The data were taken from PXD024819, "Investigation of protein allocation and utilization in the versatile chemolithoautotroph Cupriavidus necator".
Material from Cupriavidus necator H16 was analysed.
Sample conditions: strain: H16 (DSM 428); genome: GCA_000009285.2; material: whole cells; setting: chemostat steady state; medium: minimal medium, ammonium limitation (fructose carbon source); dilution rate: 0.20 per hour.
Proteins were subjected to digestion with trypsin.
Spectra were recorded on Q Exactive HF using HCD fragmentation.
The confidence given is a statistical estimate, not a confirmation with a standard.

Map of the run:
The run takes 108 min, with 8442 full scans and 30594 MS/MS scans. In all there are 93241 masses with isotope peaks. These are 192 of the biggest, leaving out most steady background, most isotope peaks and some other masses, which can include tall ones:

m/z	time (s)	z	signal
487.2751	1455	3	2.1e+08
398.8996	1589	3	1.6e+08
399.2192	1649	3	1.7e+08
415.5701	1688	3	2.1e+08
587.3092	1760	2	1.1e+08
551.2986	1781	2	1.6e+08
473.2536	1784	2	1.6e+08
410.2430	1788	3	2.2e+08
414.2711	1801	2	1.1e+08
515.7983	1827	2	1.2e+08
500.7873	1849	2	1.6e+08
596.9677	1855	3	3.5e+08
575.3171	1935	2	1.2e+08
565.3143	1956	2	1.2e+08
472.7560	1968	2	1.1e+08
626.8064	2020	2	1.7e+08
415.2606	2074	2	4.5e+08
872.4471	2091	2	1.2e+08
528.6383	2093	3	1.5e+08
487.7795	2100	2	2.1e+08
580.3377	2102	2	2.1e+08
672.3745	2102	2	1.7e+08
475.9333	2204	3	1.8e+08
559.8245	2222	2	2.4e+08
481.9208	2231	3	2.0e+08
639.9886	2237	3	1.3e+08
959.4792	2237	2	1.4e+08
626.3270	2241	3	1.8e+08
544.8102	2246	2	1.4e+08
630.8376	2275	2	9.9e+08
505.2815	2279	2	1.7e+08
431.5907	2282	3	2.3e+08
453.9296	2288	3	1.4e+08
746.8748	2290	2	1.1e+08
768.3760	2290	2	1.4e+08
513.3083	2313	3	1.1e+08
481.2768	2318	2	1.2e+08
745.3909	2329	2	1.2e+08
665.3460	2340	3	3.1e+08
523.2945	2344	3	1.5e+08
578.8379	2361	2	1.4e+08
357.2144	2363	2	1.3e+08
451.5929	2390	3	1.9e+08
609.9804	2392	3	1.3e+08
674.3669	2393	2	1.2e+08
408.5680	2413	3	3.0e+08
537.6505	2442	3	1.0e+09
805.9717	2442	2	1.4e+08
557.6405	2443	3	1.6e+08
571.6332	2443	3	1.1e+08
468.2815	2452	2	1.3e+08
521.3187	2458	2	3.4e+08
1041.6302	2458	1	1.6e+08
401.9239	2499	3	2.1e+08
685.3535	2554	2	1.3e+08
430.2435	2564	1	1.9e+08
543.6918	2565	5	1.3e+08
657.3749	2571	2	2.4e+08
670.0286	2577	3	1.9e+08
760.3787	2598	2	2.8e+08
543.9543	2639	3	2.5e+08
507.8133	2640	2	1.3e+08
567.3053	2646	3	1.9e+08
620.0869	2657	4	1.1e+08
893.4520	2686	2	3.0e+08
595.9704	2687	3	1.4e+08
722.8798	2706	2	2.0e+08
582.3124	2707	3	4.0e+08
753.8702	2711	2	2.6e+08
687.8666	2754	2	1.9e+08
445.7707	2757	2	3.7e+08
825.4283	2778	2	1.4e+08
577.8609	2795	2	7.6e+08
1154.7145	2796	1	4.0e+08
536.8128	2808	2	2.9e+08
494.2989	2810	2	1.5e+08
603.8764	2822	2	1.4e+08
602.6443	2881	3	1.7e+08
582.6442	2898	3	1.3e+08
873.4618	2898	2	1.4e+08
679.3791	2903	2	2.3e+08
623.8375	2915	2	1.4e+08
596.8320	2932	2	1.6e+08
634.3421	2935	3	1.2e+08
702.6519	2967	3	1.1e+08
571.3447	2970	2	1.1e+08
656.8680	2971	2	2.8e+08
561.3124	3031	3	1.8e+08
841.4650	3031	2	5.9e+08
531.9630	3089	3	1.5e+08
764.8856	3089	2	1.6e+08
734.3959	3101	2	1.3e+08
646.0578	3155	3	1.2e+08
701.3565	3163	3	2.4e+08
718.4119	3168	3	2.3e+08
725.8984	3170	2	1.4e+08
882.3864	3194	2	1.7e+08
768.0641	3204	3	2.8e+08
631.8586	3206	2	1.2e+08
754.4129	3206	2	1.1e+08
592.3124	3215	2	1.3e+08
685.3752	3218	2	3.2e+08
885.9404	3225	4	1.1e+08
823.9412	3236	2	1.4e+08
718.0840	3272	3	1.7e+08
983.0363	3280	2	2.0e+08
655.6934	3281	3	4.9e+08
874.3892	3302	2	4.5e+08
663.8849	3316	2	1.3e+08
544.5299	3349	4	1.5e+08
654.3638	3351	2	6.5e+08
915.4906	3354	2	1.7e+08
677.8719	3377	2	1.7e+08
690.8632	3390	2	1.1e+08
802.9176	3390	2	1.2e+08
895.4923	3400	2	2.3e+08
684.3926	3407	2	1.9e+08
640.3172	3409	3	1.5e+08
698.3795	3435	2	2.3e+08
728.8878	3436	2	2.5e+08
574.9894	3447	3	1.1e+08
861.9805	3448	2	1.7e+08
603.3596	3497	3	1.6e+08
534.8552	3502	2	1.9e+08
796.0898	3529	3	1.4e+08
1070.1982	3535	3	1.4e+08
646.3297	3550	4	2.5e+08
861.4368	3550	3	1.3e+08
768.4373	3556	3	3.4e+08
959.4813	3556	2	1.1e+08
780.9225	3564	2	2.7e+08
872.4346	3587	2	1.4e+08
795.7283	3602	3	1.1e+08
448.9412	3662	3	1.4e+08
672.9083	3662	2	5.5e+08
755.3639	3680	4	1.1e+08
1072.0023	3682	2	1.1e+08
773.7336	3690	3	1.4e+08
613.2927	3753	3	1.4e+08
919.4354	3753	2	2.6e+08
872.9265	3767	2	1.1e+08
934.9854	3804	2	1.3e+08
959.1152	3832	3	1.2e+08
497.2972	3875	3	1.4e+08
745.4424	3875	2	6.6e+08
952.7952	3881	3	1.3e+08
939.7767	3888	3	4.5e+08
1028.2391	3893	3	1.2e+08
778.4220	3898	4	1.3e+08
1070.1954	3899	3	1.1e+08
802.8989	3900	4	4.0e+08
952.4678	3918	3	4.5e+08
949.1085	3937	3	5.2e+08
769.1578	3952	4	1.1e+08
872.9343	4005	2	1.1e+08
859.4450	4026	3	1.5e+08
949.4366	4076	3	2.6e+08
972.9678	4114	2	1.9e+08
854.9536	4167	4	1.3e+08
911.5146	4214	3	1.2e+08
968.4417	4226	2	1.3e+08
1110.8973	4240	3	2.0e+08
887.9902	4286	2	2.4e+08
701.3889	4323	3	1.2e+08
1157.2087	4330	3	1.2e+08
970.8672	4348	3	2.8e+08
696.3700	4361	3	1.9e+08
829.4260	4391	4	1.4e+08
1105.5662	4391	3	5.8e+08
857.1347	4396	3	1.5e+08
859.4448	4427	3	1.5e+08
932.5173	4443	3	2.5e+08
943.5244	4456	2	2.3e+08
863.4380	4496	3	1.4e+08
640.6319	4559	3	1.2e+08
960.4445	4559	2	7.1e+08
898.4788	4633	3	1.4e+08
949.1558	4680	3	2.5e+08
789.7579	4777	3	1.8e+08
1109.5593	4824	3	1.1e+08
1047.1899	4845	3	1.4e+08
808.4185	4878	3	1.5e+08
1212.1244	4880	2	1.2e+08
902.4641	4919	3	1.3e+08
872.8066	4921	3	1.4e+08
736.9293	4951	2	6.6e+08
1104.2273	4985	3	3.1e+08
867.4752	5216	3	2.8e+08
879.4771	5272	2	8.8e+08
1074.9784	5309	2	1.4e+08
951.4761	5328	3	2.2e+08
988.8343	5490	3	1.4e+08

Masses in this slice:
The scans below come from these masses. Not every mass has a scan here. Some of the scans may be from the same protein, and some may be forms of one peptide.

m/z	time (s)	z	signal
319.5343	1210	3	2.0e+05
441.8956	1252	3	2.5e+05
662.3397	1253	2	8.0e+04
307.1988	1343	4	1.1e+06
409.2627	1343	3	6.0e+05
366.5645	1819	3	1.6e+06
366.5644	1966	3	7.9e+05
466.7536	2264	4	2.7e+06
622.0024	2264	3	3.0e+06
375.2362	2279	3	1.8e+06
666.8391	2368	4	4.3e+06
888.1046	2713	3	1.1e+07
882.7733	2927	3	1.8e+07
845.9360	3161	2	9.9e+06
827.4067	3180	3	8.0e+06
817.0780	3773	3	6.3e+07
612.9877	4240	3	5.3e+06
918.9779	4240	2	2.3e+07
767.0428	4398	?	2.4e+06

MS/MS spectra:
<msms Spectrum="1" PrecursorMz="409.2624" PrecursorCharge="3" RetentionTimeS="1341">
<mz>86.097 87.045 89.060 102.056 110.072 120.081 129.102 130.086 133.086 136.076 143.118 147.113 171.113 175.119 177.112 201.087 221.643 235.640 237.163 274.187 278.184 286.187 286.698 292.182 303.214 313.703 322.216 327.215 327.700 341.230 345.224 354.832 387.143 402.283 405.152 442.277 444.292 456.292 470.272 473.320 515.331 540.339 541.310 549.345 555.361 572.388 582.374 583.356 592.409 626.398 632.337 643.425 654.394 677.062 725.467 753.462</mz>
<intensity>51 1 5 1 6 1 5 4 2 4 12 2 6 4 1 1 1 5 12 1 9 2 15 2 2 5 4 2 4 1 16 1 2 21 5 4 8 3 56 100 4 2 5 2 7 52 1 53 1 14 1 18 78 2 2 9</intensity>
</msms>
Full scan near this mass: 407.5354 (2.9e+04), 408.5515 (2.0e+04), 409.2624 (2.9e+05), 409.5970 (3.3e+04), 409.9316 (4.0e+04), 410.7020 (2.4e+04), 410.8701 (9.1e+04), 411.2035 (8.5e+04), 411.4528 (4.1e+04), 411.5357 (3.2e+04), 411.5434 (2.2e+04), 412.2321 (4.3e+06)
Fragment matches: 147.113 = y1; 303.214 = y2; 402.283 = y3; 473.320 = y4; 237.163 = y4²⁺; 572.388 = y5; 286.698 = y5²⁺; 643.425 = y6; 322.216 = y6²⁺; 341.230 = b3; 470.272 = b4; 235.640 = b4²⁺; 583.356 = b5; 292.182 = b5²⁺; 654.394 = b6; 327.700 = b6²⁺; 753.462 = b7; 540.339 = b10²⁺; 129.102 = y1-H2O; 130.086 = y1-NH3; 286.187 = y2-NH3; 456.292 = y4-NH3; 555.361 = y5-NH3; 278.184 = y5-NH3²⁺; 626.398 = y6-NH3; 313.703 = y6-NH3²⁺; 442.277 = a4; 725.467 = a7; 143.118 = internal-AV-CO; 171.113 = internal-AV; 201.087 = internal-AE; 327.215 = internal-AVR; 86.097 = imm. L/I; 102.056 = imm. E
Ranking:
1. IRAEIAVAVRK, 0.99
Protein: 5-methyltetrahydropteroyltriglutamate--homocysteine methyltransferase (metE, Q0K0V6)

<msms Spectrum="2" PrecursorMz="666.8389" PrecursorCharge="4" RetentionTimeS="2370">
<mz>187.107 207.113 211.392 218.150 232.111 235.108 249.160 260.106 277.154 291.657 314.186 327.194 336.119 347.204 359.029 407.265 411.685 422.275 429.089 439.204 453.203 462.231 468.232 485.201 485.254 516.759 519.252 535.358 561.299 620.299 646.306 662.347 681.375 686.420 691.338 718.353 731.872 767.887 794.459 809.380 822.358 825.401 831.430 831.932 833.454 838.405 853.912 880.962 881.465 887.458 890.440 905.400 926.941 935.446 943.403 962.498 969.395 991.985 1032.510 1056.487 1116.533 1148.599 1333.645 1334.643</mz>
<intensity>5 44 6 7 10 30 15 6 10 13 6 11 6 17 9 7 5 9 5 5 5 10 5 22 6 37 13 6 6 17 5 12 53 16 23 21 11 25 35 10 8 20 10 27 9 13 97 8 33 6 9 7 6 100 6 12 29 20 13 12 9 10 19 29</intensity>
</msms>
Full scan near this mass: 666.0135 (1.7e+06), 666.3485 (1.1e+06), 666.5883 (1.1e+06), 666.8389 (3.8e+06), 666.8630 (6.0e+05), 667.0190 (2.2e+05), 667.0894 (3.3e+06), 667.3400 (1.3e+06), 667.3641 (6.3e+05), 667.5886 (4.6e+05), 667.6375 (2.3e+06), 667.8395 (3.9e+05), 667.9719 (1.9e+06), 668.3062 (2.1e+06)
Fragment matches: 347.204 = y3; 462.231 = y4; 561.299 = y5; 662.347 = y6; 890.440 = y8; 1116.533 = y10; 718.353 = y12²⁺; 767.887 = y13²⁺; 825.401 = y14²⁺; 853.912 = y15²⁺; 935.446 = y16²⁺; 991.985 = y17²⁺; 260.106 = b2; 485.254 = b4; 291.657 = b5²⁺; 681.375 = b6; 794.459 = b7; 887.458 = b15²⁺; 1032.510 = y18-H2O²⁺; 468.232 = b4-NH3; 232.111 = a2; 249.160 = internal-IY-CO; 277.154 = internal-IY; 336.119 = internal-YGD; 407.265 = internal-PPVI; 422.275 = internal-VKPP
Ranking:
1. C[Carbamidomethyl]VKPPVIYGDVYRPEPMTVDTAR selected as M+1, 0.99
Protein: 5-methyltetrahydropteroyltriglutamate--homocysteine methyltransferase (metE, Q0K0V6)

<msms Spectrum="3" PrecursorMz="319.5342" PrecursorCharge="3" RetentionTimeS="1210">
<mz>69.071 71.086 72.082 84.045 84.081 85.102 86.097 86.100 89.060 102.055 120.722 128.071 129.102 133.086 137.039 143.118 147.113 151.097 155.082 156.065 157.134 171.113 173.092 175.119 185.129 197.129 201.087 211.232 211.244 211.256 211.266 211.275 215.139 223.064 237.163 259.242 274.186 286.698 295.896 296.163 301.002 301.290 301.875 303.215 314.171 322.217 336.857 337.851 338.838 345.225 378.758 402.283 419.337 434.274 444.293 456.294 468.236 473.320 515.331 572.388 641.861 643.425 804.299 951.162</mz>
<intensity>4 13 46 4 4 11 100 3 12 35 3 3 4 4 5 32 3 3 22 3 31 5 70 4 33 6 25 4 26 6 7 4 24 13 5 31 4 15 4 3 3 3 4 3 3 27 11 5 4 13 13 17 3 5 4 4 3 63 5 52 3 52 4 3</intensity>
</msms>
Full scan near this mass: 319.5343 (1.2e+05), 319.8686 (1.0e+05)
Against scan 1, this peptide measures about 269.18 Da lighter. The peaks in common include scan 1's y2, y3, y4, y4²⁺, y5, y5²⁺, y6 and y6²⁺. Shifted by that mass: that scan's b4 to 201.087 (b2 here), b5 to 314.171 (b3 here).
Fragment matches: 147.113 = y1; 303.215 = y2; 402.283 = y3; 473.320 = y4; 237.163 = y4²⁺; 572.388 = y5; 286.698 = y5²⁺; 643.425 = y6; 322.217 = y6²⁺; 378.758 = y7²⁺; 201.087 = b2; 314.171 = b3; 129.102 = y1-H2O; 456.294 = y4-NH3; 434.274 = y8-H2O²⁺; 296.163 = b3-H2O; 173.092 = a2; 143.118 = internal-AV-CO; 157.134 = internal-IA-CO; 171.113 = internal-AV; 185.129 = internal-IA; 72.082 = imm. V; 84.045 = imm. E-H2O; 84.081 = imm. K-NH3; 86.097 = imm. L/I; 102.055 = imm. E
Ranking:
1. AEIAVAVRK, 0.99
Protein: 5-methyltetrahydropteroyltriglutamate--homocysteine methyltransferase (metE, Q0K0V6)

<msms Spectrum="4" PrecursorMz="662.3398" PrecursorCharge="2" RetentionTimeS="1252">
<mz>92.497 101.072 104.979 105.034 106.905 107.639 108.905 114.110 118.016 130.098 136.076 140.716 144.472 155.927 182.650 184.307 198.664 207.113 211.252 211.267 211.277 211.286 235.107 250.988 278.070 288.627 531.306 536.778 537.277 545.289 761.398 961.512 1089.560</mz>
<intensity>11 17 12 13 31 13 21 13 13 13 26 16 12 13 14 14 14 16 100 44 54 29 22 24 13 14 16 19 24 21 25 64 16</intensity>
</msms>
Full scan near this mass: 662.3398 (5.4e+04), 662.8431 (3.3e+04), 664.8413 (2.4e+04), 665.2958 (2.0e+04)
Fragment matches: 531.306 = y4; 761.398 = y6; 961.512 = y8; 1089.560 = y9; 545.289 = y9²⁺; 235.107 = b2; 536.778 = y9-NH3²⁺; 207.113 = a2; 101.072 = imm. Q; 136.076 = imm. Y; 537.277 = y9-NH3²⁺+i
Ranking:
1. YAQSLTERPMK, 0.90
Protein: 5-methyltetrahydropteroyltriglutamate--homocysteine methyltransferase (metE, Q0K0V6)

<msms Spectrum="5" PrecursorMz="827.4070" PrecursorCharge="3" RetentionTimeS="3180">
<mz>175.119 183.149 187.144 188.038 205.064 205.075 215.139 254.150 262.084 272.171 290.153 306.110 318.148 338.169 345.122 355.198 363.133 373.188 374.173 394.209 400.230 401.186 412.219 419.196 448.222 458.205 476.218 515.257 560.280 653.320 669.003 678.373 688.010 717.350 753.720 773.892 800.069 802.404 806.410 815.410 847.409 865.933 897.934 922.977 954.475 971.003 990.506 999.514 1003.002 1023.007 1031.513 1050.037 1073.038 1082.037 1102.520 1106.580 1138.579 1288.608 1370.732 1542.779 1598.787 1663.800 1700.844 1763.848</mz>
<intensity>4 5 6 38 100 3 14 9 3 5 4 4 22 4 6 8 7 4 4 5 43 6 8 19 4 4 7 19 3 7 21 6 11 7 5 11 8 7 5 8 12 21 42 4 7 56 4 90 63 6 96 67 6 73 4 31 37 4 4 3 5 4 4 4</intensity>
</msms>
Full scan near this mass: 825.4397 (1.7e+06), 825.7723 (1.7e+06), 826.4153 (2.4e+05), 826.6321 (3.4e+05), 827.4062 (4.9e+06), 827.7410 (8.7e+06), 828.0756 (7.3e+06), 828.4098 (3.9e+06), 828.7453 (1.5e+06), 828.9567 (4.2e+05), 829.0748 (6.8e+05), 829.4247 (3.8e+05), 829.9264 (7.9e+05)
Fragment matches: 175.119 = y1; 272.171 = y2; 400.230 = y3; 515.257 = y4; 560.280 = y9²⁺; 653.320 = y10²⁺; 717.350 = y11²⁺; 773.892 = y12²⁺; 847.409 = y13²⁺; 897.934 = y14²⁺; 954.475 = y15²⁺; 1003.002 = y16²⁺; 1031.513 = y17²⁺; 1082.037 = y18²⁺; 1138.579 = y19²⁺; 205.064 = b2; 318.148 = b3; 419.196 = b4; 476.218 = b5; 1102.520 = y9-NH3; 1288.608 = y10-NH3; 815.410 = y13-CH4SO²⁺; 865.933 = y14-CH4SO²⁺; 971.003 = y16-CH4SO²⁺; 999.514 = y17-CH4SO²⁺; 1023.007 = y17-NH3²⁺; 1050.037 = y18-CH4SO²⁺; 1073.038 = y18-H2O²⁺; 1106.580 = y19-CH4SO²⁺; 254.150 = b3-CH4SO; 355.198 = b4-CH4SO; 401.186 = b4-H2O; 412.219 = b5-CH4SO; 458.205 = b5-H2O; 290.153 = a3; 448.222 = a5; 187.144 = internal-LT-CO; 215.139 = internal-LT
Ranking:
1. GM[Oxidation]LTGPITM[Oxidation]LQWSFVRDDQPR, 0.99
Protein: 5-methyltetrahydropteroyltriglutamate--homocysteine methyltransferase (metE, Q0K0V6)

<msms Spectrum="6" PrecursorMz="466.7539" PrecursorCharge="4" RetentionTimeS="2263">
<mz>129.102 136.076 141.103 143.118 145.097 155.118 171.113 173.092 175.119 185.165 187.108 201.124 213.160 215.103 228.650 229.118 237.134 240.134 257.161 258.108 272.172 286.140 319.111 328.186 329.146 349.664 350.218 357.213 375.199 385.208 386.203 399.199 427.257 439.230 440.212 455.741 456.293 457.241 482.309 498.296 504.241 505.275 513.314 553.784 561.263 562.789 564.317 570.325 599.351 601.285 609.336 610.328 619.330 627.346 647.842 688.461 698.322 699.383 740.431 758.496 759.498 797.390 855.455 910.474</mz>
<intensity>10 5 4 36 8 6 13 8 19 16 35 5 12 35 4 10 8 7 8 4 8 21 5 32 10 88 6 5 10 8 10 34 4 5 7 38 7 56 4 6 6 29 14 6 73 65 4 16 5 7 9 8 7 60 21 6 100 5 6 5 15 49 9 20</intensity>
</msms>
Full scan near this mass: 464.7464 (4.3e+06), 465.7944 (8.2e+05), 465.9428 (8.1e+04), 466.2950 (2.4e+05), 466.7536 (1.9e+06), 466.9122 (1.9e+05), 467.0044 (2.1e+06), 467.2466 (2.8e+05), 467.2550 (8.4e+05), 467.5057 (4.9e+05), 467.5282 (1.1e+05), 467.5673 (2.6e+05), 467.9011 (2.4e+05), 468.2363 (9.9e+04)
Fragment matches: 175.119 = y1; 375.199 = y3; 504.241 = y4; 561.263 = y5; 698.322 = y6; 349.664 = y6²⁺; 797.390 = y7; 399.199 = y7²⁺; 910.474 = y8; 455.741 = y8²⁺; 505.275 = y9²⁺; 562.789 = y10²⁺; 619.330 = y11²⁺; 647.842 = y12²⁺; 257.161 = b2; 386.203 = b3; 457.241 = b4; 570.325 = b5; 627.346 = b6; 740.431 = b7; 855.455 = b8; 553.784 = y10-H2O²⁺; 240.134 = b2-NH3; 439.230 = b4-H2O; 440.212 = b4-NH3; 609.336 = b6-H2O; 599.351 = a6; 143.118 = internal-LG-CO; 171.113 = internal-LG; 185.165 = internal-VL-CO; 187.108 = internal-DV-CO; 201.124 = internal-LD-CO; 213.160 = internal-VL; 215.103 = internal-DV; 229.118 = internal-LD; 237.134 = internal-VH; 258.108 = internal-QE; 286.140 = internal-GLD; 328.186 = internal-LDV; 329.146 = internal-QEA; 350.218 = internal-LVH; 385.208 = internal-GLDV; 427.257 = internal-DVLV
Ranking:
1. KQEALGLDVLVHGEAER, 0.99
Protein: 5-methyltetrahydropteroyltriglutamate--homocysteine methyltransferase (metE, Q0K0V6)

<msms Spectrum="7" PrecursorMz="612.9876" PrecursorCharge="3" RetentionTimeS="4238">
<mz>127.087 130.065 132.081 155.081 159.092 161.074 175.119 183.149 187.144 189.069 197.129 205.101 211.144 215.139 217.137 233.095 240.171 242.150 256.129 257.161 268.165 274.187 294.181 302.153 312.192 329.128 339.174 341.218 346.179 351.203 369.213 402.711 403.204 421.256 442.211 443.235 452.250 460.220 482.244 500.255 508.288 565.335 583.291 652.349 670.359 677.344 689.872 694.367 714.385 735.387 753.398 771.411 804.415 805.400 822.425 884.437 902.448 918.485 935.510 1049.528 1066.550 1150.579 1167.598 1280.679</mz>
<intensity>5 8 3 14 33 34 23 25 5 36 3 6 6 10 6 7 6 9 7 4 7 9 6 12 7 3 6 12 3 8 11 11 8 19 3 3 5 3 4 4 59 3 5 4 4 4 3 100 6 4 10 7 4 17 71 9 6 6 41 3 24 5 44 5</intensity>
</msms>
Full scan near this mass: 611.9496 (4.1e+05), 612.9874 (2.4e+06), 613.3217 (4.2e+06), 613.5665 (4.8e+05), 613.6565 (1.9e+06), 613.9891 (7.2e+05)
Fragment matches: 175.119 = y1; 274.187 = y2; 421.256 = y3; 508.288 = y4; 694.367 = y5; 822.425 = y6; 935.510 = y7; 1066.550 = y8; 1167.598 = y9; 1280.679 = y10; 189.069 = b2; 302.153 = b3; 403.204 = b4; 460.220 = b5; 670.359 = b7; 771.411 = b8; 902.448 = b9; 257.161 = y2-NH3; 677.344 = y5-NH3; 339.174 = y5-NH3²⁺; 804.415 = y6-H2O; 805.400 = y6-NH3; 402.711 = y6-H2O²⁺; 918.485 = y7-NH3; 1049.528 = y8-NH3; 1150.579 = y9-NH3; 442.211 = b5-H2O; 652.349 = b7-H2O; 753.398 = b8-H2O; 884.437 = b9-H2O; 161.074 = a2; 127.087 = internal-GP-CO; 155.081 = internal-GP; 183.149 = internal-PI-CO; 187.144 = internal-LT-CO; 197.129 = internal-LT-H2O; 205.101 = internal-TM-CO; 211.144 = internal-PI; 215.139 = internal-LT; 233.095 = internal-TM; 242.150 = internal-LQ; 256.129 = internal-TGP; 268.165 = internal-GPI; 294.181 = internal-PIT-H2O; 312.192 = internal-PIT; 346.179 = internal-MLT; 369.213 = internal-LTGP; 443.235 = internal-PITM; 159.092 = imm. W
Ranking:
1. GMLTGPITMLQWSFVR, 0.99
Protein: 5-methyltetrahydropteroyltriglutamate--homocysteine methyltransferase (metE, Q0K0V6)

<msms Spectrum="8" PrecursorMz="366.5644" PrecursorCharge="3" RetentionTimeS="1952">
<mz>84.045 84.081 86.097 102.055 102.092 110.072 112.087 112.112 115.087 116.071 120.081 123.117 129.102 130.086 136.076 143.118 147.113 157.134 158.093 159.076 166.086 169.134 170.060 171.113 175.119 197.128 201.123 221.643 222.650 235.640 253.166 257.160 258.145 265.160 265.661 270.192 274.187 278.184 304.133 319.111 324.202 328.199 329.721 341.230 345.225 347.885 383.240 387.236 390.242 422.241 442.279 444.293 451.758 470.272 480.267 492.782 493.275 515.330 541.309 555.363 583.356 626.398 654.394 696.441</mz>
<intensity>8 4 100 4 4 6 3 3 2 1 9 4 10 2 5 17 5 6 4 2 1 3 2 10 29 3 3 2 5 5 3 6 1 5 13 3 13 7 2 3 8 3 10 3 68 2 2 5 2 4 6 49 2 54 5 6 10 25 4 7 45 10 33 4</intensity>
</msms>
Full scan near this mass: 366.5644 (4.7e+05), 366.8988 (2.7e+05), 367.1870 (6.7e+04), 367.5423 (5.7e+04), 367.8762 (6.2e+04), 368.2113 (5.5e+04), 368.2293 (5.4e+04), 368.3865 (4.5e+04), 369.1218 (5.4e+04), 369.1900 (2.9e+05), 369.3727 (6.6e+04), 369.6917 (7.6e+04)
Relative to scan 1, this peptide measures about 128.09 Da lighter. Shared peaks include that scan's b3, b4, b4²⁺, b5 and b6. Moved by the same mass, divided by the ion's charge: scan 1's y2 to 175.119 (y1 here), y3 to 274.187 (y2 here), y4 to 345.225 (y3 here), y5 to 444.293 (y4 here), y5²⁺ to 222.650 (y4²⁺ here).
Fragment matches: 175.119 = y1; 274.187 = y2; 345.225 = y3; 444.293 = y4; 222.650 = y4²⁺; 515.330 = y5; 270.192 = b2; 341.230 = b3; 470.272 = b4; 235.640 = b4²⁺; 583.356 = b5; 654.394 = b6; 158.093 = y1-NH3; 257.160 = y2-NH3; 328.199 = y3-NH3; 253.166 = b2-NH3; 324.202 = b3-NH3; 442.279 = a4; 555.363 = a5; 626.398 = a6; 143.118 = internal-AV-CO; 171.113 = internal-AV; 84.045 = imm. E-H2O; 86.097 = imm. L/I; 102.055 = imm. E; 112.087 = imm. R-NH3
Ranking:
1. IRAEIAVAVR, 0.99
Protein: 5-methyltetrahydropteroyltriglutamate--homocysteine methyltransferase (metE, Q0K0V6)

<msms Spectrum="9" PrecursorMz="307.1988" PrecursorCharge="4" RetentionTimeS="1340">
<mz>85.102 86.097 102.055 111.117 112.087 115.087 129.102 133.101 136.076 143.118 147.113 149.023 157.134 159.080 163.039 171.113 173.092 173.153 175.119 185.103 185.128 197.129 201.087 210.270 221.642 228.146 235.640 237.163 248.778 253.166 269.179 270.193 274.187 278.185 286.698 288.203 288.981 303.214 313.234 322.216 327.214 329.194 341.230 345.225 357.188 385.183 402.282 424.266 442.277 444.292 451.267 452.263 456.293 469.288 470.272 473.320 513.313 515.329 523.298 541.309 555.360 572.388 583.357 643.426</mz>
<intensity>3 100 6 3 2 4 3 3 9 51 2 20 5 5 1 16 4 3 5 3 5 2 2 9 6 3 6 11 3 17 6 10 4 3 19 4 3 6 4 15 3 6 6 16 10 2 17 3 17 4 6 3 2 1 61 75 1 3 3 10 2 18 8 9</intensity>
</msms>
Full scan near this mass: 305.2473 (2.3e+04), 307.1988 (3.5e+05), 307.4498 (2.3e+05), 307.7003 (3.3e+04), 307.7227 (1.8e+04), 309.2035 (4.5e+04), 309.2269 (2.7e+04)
The same neutral mass as scan 1, in a different charge state and at about the same time. Recurring here: that scan's y2, y3, y4, y4²⁺, y5, y5²⁺, y6 and y6²⁺.
Fragment matches: 147.113 = y1; 303.214 = y2; 402.282 = y3; 473.320 = y4; 237.163 = y4²⁺; 572.388 = y5; 286.698 = y5²⁺; 643.426 = y6; 322.216 = y6²⁺; 270.193 = b2; 341.230 = b3; 470.272 = b4; 235.640 = b4²⁺; 583.357 = b5; 129.102 = y1-H2O; 456.293 = y4-NH3; 555.360 = y5-NH3; 278.185 = y5-NH3²⁺; 253.166 = b2-NH3; 452.263 = b4-H2O; 313.234 = a3; 442.277 = a4; 143.118 = internal-AV-CO; 157.134 = internal-IA-CO; 171.113 = internal-AV; 173.092 = internal-AE-CO; 185.128 = internal-IA; 201.087 = internal-AE; 228.146 = internal-RA; 327.214 = internal-AVR; 357.188 = internal-RAE; 86.097 = imm. L/I; 102.055 = imm. E; 112.087 = imm. R-NH3
Ranking:
1. IRAEIAVAVRK, 0.99
Protein: 5-methyltetrahydropteroyltriglutamate--homocysteine methyltransferase (metE, Q0K0V6)

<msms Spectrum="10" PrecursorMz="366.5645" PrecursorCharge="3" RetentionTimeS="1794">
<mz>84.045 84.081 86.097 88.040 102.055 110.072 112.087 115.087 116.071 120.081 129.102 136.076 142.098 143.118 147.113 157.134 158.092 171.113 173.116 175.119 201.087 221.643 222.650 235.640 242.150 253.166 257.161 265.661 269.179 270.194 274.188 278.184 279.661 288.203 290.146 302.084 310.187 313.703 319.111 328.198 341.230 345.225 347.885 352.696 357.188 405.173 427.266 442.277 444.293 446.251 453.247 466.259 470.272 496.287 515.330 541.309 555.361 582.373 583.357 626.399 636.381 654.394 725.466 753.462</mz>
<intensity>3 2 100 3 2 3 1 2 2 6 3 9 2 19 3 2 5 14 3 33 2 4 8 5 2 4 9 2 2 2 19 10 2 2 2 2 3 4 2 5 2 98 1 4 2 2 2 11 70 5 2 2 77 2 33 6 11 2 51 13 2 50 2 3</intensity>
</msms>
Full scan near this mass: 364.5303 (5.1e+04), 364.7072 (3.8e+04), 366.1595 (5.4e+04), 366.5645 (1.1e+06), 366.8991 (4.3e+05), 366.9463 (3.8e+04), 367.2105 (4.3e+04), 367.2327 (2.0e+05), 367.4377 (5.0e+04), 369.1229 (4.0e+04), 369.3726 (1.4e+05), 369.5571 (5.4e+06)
Same precursor as scan 8, but 3 min earlier. Shared peaks include that scan's b5, b6, y1, y2, y3, y4, y4²⁺ and y5.
Fragment matches: 175.119 = y1; 274.188 = y2; 345.225 = y3; 173.116 = y3²⁺; 444.293 = y4; 222.650 = y4²⁺; 515.330 = y5; 270.194 = b2; 341.230 = b3; 470.272 = b4; 235.640 = b4²⁺; 583.357 = b5; 654.394 = b6; 753.462 = b7; 158.092 = y1-NH3; 257.161 = y2-NH3; 328.198 = y3-NH3; 427.266 = y4-NH3; 253.166 = b2-NH3; 453.247 = b4-NH3; 636.381 = b6-H2O; 442.277 = a4; 555.361 = a5; 626.399 = a6; 725.466 = a7; 143.118 = internal-AV-CO; 171.113 = internal-AV; 201.087 = internal-AE; 242.150 = internal-AVA; 357.188 = internal-RAE; 84.045 = imm. E-H2O; 86.097 = imm. L/I; 102.055 = imm. E; 112.087 = imm. R-NH3
Ranking:
1. IRAEIAVAVR, 0.99
Protein: 5-methyltetrahydropteroyltriglutamate--homocysteine methyltransferase (metE, Q0K0V6)

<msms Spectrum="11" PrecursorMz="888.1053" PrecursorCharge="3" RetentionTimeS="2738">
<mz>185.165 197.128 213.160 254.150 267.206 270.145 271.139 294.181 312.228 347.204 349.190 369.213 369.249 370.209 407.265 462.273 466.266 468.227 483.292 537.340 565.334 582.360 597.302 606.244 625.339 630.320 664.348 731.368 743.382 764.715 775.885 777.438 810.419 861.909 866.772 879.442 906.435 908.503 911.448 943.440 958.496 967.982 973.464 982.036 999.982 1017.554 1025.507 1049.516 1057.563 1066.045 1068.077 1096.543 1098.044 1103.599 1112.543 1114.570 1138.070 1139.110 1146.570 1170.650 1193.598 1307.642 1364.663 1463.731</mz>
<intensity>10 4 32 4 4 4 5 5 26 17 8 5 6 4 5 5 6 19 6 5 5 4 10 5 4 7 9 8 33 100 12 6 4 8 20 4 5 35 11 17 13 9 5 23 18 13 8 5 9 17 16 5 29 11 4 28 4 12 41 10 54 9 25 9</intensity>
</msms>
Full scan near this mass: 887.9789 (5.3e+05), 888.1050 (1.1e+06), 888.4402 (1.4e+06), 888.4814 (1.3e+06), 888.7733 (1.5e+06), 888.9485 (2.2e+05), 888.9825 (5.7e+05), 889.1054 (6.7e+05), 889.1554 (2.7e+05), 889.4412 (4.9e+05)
Fragment matches: 347.204 = y3; 906.435 = y8; 775.885 = y13²⁺; 861.909 = y15²⁺; 943.440 = y16²⁺; 999.982 = y17²⁺; 1049.516 = y18²⁺; 1098.044 = y19²⁺; 1146.570 = y20²⁺; 764.715 = y20³⁺; 468.227 = b4; 664.348 = b6; 777.438 = b7; 1112.543 = b10; 967.982 = y17-CH4SO²⁺; 1066.045 = y19-CH4SO²⁺; 1114.570 = y20-CH4SO²⁺; 1193.598 = b11-H2O; 597.302 = b11-H2O²⁺; 866.772 = prec-CH4SO³⁺; 294.181 = internal-PPV; 407.265 = internal-PPVI
Ranking:
1. C[Pyro-carbamidomethyl]VKPPVIYGDVYRPEPM[Oxidation]TVDTAR, 0.40
2. none of these, 0.60
Protein: 5-methyltetrahydropteroyltriglutamate--homocysteine methyltransferase (metE, Q0K0V6), if the peptide is right

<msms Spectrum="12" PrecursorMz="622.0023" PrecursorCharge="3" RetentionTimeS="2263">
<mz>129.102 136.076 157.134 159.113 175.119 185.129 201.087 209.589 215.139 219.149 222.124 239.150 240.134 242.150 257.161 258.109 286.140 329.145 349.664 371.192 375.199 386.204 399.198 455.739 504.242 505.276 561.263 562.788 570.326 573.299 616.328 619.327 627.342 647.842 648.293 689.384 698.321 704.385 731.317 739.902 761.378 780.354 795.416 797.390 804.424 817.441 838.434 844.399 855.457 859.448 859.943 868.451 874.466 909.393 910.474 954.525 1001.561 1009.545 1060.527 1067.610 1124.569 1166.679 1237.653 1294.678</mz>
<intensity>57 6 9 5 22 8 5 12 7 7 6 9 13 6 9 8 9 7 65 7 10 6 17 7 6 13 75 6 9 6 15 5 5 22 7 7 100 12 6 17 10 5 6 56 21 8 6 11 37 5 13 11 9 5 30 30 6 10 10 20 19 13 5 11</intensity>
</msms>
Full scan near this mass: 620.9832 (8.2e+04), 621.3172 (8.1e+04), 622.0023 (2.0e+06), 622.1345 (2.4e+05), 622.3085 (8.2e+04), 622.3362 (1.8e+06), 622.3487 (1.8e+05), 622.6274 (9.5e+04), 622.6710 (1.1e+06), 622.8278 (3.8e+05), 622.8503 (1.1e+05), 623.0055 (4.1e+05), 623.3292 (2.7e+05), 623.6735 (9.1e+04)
Same neutral mass as scan 6, in a different charge state and at about the same time. Shared peaks include that scan's y7, y7²⁺, y8, y8²⁺, y9²⁺, y10²⁺, y11²⁺ and y12²⁺.
Fragment matches: 175.119 = y1; 375.199 = y3; 504.242 = y4; 561.263 = y5; 698.321 = y6; 349.664 = y6²⁺; 797.390 = y7; 399.198 = y7²⁺; 910.474 = y8; 455.739 = y8²⁺; 1009.545 = y9; 505.276 = y9²⁺; 1124.569 = y10; 562.788 = y10²⁺; 1237.653 = y11; 619.327 = y11²⁺; 1294.678 = y12; 647.842 = y12²⁺; 704.385 = y13²⁺; 739.902 = y14²⁺; 804.424 = y15²⁺; 868.451 = y16²⁺; 257.161 = b2; 386.204 = b3; 570.326 = b5; 627.342 = b6; 855.457 = b8; 954.525 = b9; 1067.610 = b10; 1166.679 = b11; 795.416 = y15-H2O²⁺; 859.448 = y16-H2O²⁺; 859.943 = y16-NH3²⁺; 239.150 = b2-H2O; 240.134 = b2-NH3; 838.434 = b8-NH3; 616.328 = prec-NH3³⁺; 157.134 = internal-AL-CO; 185.129 = internal-AL; 201.087 = internal-EA; 242.150 = internal-ALG; 258.109 = internal-QE; 286.140 = internal-GLD; 329.145 = internal-QEA; 371.192 = internal-EALG
Ranking:
1. KQEALGLDVLVHGEAER, 0.99
Protein: 5-methyltetrahydropteroyltriglutamate--homocysteine methyltransferase (metE, Q0K0V6)

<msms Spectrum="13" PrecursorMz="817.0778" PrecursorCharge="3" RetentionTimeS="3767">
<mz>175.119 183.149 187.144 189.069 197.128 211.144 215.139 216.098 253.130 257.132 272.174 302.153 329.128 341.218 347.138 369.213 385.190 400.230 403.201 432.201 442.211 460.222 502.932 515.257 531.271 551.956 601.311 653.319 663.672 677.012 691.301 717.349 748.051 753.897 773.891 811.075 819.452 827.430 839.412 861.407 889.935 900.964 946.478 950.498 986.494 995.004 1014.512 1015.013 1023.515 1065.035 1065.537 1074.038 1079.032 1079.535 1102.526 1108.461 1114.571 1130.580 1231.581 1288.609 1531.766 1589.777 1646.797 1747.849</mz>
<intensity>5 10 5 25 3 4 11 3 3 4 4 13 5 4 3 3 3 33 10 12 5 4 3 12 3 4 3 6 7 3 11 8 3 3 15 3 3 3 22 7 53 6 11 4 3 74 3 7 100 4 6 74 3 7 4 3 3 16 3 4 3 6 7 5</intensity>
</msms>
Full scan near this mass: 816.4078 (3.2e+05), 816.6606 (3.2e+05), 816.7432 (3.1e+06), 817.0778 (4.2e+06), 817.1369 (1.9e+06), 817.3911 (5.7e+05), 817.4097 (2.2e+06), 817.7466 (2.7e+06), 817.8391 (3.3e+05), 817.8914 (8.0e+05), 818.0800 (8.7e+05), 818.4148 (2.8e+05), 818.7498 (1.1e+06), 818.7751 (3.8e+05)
Fragment matches: 175.119 = y1; 272.174 = y2; 400.230 = y3; 515.257 = y4; 653.319 = y10²⁺; 717.349 = y11²⁺; 773.891 = y12²⁺; 839.412 = y13²⁺; 889.935 = y14²⁺; 946.478 = y15²⁺; 995.004 = y16²⁺; 1023.515 = y17²⁺; 1074.038 = y18²⁺; 1130.580 = y19²⁺; 189.069 = b2; 302.153 = b3; 403.201 = b4; 460.222 = b5; 1014.512 = y8-H2O; 1102.526 = y9-NH3; 1288.609 = y10-NH3; 986.494 = y16-NH3²⁺; 1065.035 = y18-H2O²⁺; 385.190 = b4-H2O; 442.211 = b5-H2O; 900.964 = b16-H2O²⁺; 811.075 = prec-NH3³⁺; 183.149 = internal-PI-CO; 187.144 = internal-LT-CO; 197.128 = internal-LT-H2O; 211.144 = internal-PI; 215.139 = internal-LT; 369.213 = internal-LTGP; 1065.537 = y18-H2O²⁺+i
Ranking:
1. GMLTGPITMLQWSFVRDDQPR selected as M+1, 0.99
Protein: 5-methyltetrahydropteroyltriglutamate--homocysteine methyltransferase (metE, Q0K0V6)

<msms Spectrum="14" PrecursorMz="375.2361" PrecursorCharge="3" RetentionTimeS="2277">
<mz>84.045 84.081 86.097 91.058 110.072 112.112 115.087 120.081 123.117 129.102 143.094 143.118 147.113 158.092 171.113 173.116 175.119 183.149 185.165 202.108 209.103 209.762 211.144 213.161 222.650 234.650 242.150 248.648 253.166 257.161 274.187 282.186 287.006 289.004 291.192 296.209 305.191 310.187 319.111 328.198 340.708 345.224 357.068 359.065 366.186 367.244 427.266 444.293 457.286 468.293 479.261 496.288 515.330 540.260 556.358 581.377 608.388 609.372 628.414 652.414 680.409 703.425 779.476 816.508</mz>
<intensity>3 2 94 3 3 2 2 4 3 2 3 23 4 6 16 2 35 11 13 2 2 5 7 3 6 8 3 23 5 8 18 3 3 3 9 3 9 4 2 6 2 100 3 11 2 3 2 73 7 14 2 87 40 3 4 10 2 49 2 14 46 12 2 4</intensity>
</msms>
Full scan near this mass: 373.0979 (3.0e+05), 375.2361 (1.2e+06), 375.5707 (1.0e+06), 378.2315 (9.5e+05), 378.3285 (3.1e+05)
Compared with scan 10, the neutral mass is about 26.01 Da heavier. The peaks in common include scan 10's y1, y2, y3, y3²⁺, y4, y4²⁺ and y5. Shifted by that mass, divided by the ion's charge: that scan's b2 to 296.209, b3 to 367.244, b4 to 496.288, b4²⁺ to 248.648, b5 to 609.372.
Fragment matches: 175.119 = y1; 274.187 = y2; 345.224 = y3; 173.116 = y3²⁺; 444.293 = y4; 222.650 = y4²⁺; 515.330 = y5; 628.414 = y6; 296.209 = b2; 367.244 = b3; 496.288 = b4; 248.648 = b4²⁺; 609.372 = b5; 305.191 = b5²⁺; 680.409 = b6; 340.708 = b6²⁺; 779.476 = b7; 158.092 = y1-NH3; 257.161 = y2-NH3; 328.198 = y3-NH3; 427.266 = y4-NH3; 479.261 = b4-NH3; 112.112 = a1; 468.293 = a4; 581.377 = a5; 652.414 = a6; 143.118 = internal-AV-CO; 171.113 = internal-AV; 242.150 = internal-AVA; 84.045 = imm. E-H2O; 86.097 = imm. L/I
Ranking:
1. [Delta:H(2)C(2)]-IRAEIAVAVR, 0.85
2. none of these, 0.15
Protein: 5-methyltetrahydropteroyltriglutamate--homocysteine methyltransferase (metE, Q0K0V6)

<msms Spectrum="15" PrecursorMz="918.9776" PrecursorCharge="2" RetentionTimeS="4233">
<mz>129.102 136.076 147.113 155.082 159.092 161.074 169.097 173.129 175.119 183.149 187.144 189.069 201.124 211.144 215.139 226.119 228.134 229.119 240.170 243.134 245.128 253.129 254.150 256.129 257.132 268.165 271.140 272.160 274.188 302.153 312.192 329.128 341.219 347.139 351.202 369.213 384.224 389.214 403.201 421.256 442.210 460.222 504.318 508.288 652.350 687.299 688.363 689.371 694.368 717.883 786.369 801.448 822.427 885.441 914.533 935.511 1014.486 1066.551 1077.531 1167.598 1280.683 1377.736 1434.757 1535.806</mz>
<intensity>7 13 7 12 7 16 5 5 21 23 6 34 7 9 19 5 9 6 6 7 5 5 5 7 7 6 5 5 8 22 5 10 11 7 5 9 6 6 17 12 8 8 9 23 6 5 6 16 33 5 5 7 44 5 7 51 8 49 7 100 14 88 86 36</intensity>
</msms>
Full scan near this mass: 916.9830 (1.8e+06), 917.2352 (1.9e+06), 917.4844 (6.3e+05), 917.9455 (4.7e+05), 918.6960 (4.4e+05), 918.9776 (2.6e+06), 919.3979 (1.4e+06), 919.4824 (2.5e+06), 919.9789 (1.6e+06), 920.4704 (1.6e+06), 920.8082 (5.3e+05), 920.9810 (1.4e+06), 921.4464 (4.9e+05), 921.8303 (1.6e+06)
The same neutral mass as scan 7, in a different charge state and at about the same time. Recurring here: scan 7's y3, y4, y5, y6, y7, y8, y9 and y10.
Fragment matches: 175.119 = y1; 274.188 = y2; 421.256 = y3; 508.288 = y4; 694.368 = y5; 822.427 = y6; 935.511 = y7; 1066.551 = y8; 1167.598 = y9; 1280.683 = y10; 1377.736 = y11; 689.371 = y11²⁺; 1434.757 = y12; 717.883 = y12²⁺; 1535.806 = y13; 189.069 = b2; 302.153 = b3; 403.201 = b4; 460.222 = b5; 442.210 = b5-H2O; 652.350 = b7-H2O; 161.074 = a2; 155.082 = internal-GP; 183.149 = internal-PI-CO; 187.144 = internal-LT-CO; 211.144 = internal-PI; 215.139 = internal-LT; 254.150 = internal-LTG-H2O; 256.129 = internal-TGP; 268.165 = internal-GPI; 272.160 = internal-LTG; 312.192 = internal-PIT; 369.213 = internal-LTGP; 159.092 = imm. W
Ranking:
1. GMLTGPITMLQWSFVR, 0.99
Protein: 5-methyltetrahydropteroyltriglutamate--homocysteine methyltransferase (metE, Q0K0V6)

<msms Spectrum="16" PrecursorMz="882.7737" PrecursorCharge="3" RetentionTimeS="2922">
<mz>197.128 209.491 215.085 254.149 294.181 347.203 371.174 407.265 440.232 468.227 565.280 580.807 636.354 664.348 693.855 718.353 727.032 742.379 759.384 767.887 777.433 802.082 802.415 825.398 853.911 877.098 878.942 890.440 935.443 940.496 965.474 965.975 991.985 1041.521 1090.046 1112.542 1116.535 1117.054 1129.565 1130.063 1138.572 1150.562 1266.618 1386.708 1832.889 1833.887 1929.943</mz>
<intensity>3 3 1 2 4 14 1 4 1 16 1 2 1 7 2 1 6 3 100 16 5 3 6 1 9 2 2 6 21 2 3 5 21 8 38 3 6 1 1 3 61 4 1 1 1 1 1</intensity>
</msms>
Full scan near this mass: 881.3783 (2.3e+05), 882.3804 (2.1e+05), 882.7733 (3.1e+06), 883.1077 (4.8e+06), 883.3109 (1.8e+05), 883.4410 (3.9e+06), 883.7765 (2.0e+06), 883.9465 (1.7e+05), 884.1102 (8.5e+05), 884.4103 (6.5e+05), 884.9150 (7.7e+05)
Fragment matches: 347.203 = y3; 890.440 = y8; 1116.535 = y10; 718.353 = y12²⁺; 767.887 = y13²⁺; 825.398 = y14²⁺; 853.911 = y15²⁺; 935.443 = y16²⁺; 991.985 = y17²⁺; 1041.521 = y18²⁺; 1090.046 = y19²⁺; 1138.572 = y20²⁺; 759.384 = y20³⁺; 802.082 = y21³⁺; 371.174 = b3; 468.227 = b4; 565.280 = b5; 664.348 = b6; 777.433 = b7; 940.496 = b8; 1112.542 = b10; 878.942 = b15²⁺; 1150.562 = b20²⁺; 1129.565 = y20-H2O²⁺; 1130.063 = y20-NH3²⁺; 215.085 = a2; 440.232 = a4; 636.354 = a6; 877.098 = prec-NH3³⁺; 197.128 = internal-PV; 294.181 = internal-PPV; 407.265 = internal-PPVI; 802.415 = y21³⁺+i
Ranking:
1. C[Pyro-carbamidomethyl]VKPPVIYGDVYRPEPMTVDTAR, 0.70
2. none of these, 0.30
Protein: 5-methyltetrahydropteroyltriglutamate--homocysteine methyltransferase (metE, Q0K0V6), if the peptide is right

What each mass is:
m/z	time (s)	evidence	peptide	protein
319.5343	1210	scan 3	AEIAVAVRK	metE
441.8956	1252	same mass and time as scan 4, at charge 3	YAQSLTERPMK	metE
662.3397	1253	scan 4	YAQSLTERPMK	metE
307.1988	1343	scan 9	IRAEIAVAVRK	metE
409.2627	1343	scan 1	IRAEIAVAVRK	metE
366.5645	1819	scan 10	IRAEIAVAVR	metE
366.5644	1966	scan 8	IRAEIAVAVR	metE
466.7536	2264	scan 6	KQEALGLDVLVHGEAER	metE
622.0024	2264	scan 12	KQEALGLDVLVHGEAER	metE
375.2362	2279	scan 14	[Delta:H(2)C(2)]-IRAEIAVAVR	metE
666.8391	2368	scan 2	C[Carbamidomethyl]VKPPVIYGDVYRPEPMTVDTAR selected as M+1	metE
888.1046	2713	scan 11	C[Pyro-carbamidomethyl]VKPPVIYGDVYRPEPM[Oxidation]TVDTAR (only a guess)	metE, if the peptide is right
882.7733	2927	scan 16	C[Pyro-carbamidomethyl]VKPPVIYGDVYRPEPMTVDTAR (uncertain)	metE, if the peptide is right
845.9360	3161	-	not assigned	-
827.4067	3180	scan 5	GM[Oxidation]LTGPITM[Oxidation]LQWSFVRDDQPR	metE
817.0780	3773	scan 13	GMLTGPITMLQWSFVRDDQPR selected as M+1	metE
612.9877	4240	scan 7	GMLTGPITMLQWSFVR	metE
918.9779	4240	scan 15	GMLTGPITMLQWSFVR	metE
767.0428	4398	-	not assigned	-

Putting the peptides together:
- Scans 1, 2, 3, 4, 5, 6, 7, 8, 9, 10, 12, 13, 14 and 15: 8 peptides of 5-methyltetrahydropteroyltriglutamate--homocysteine methyltransferase (metE, Q0K0V6). These scans cover residues 462-488 and 517-571 of its 792 residues. Scans 11 and 16 may belong here too.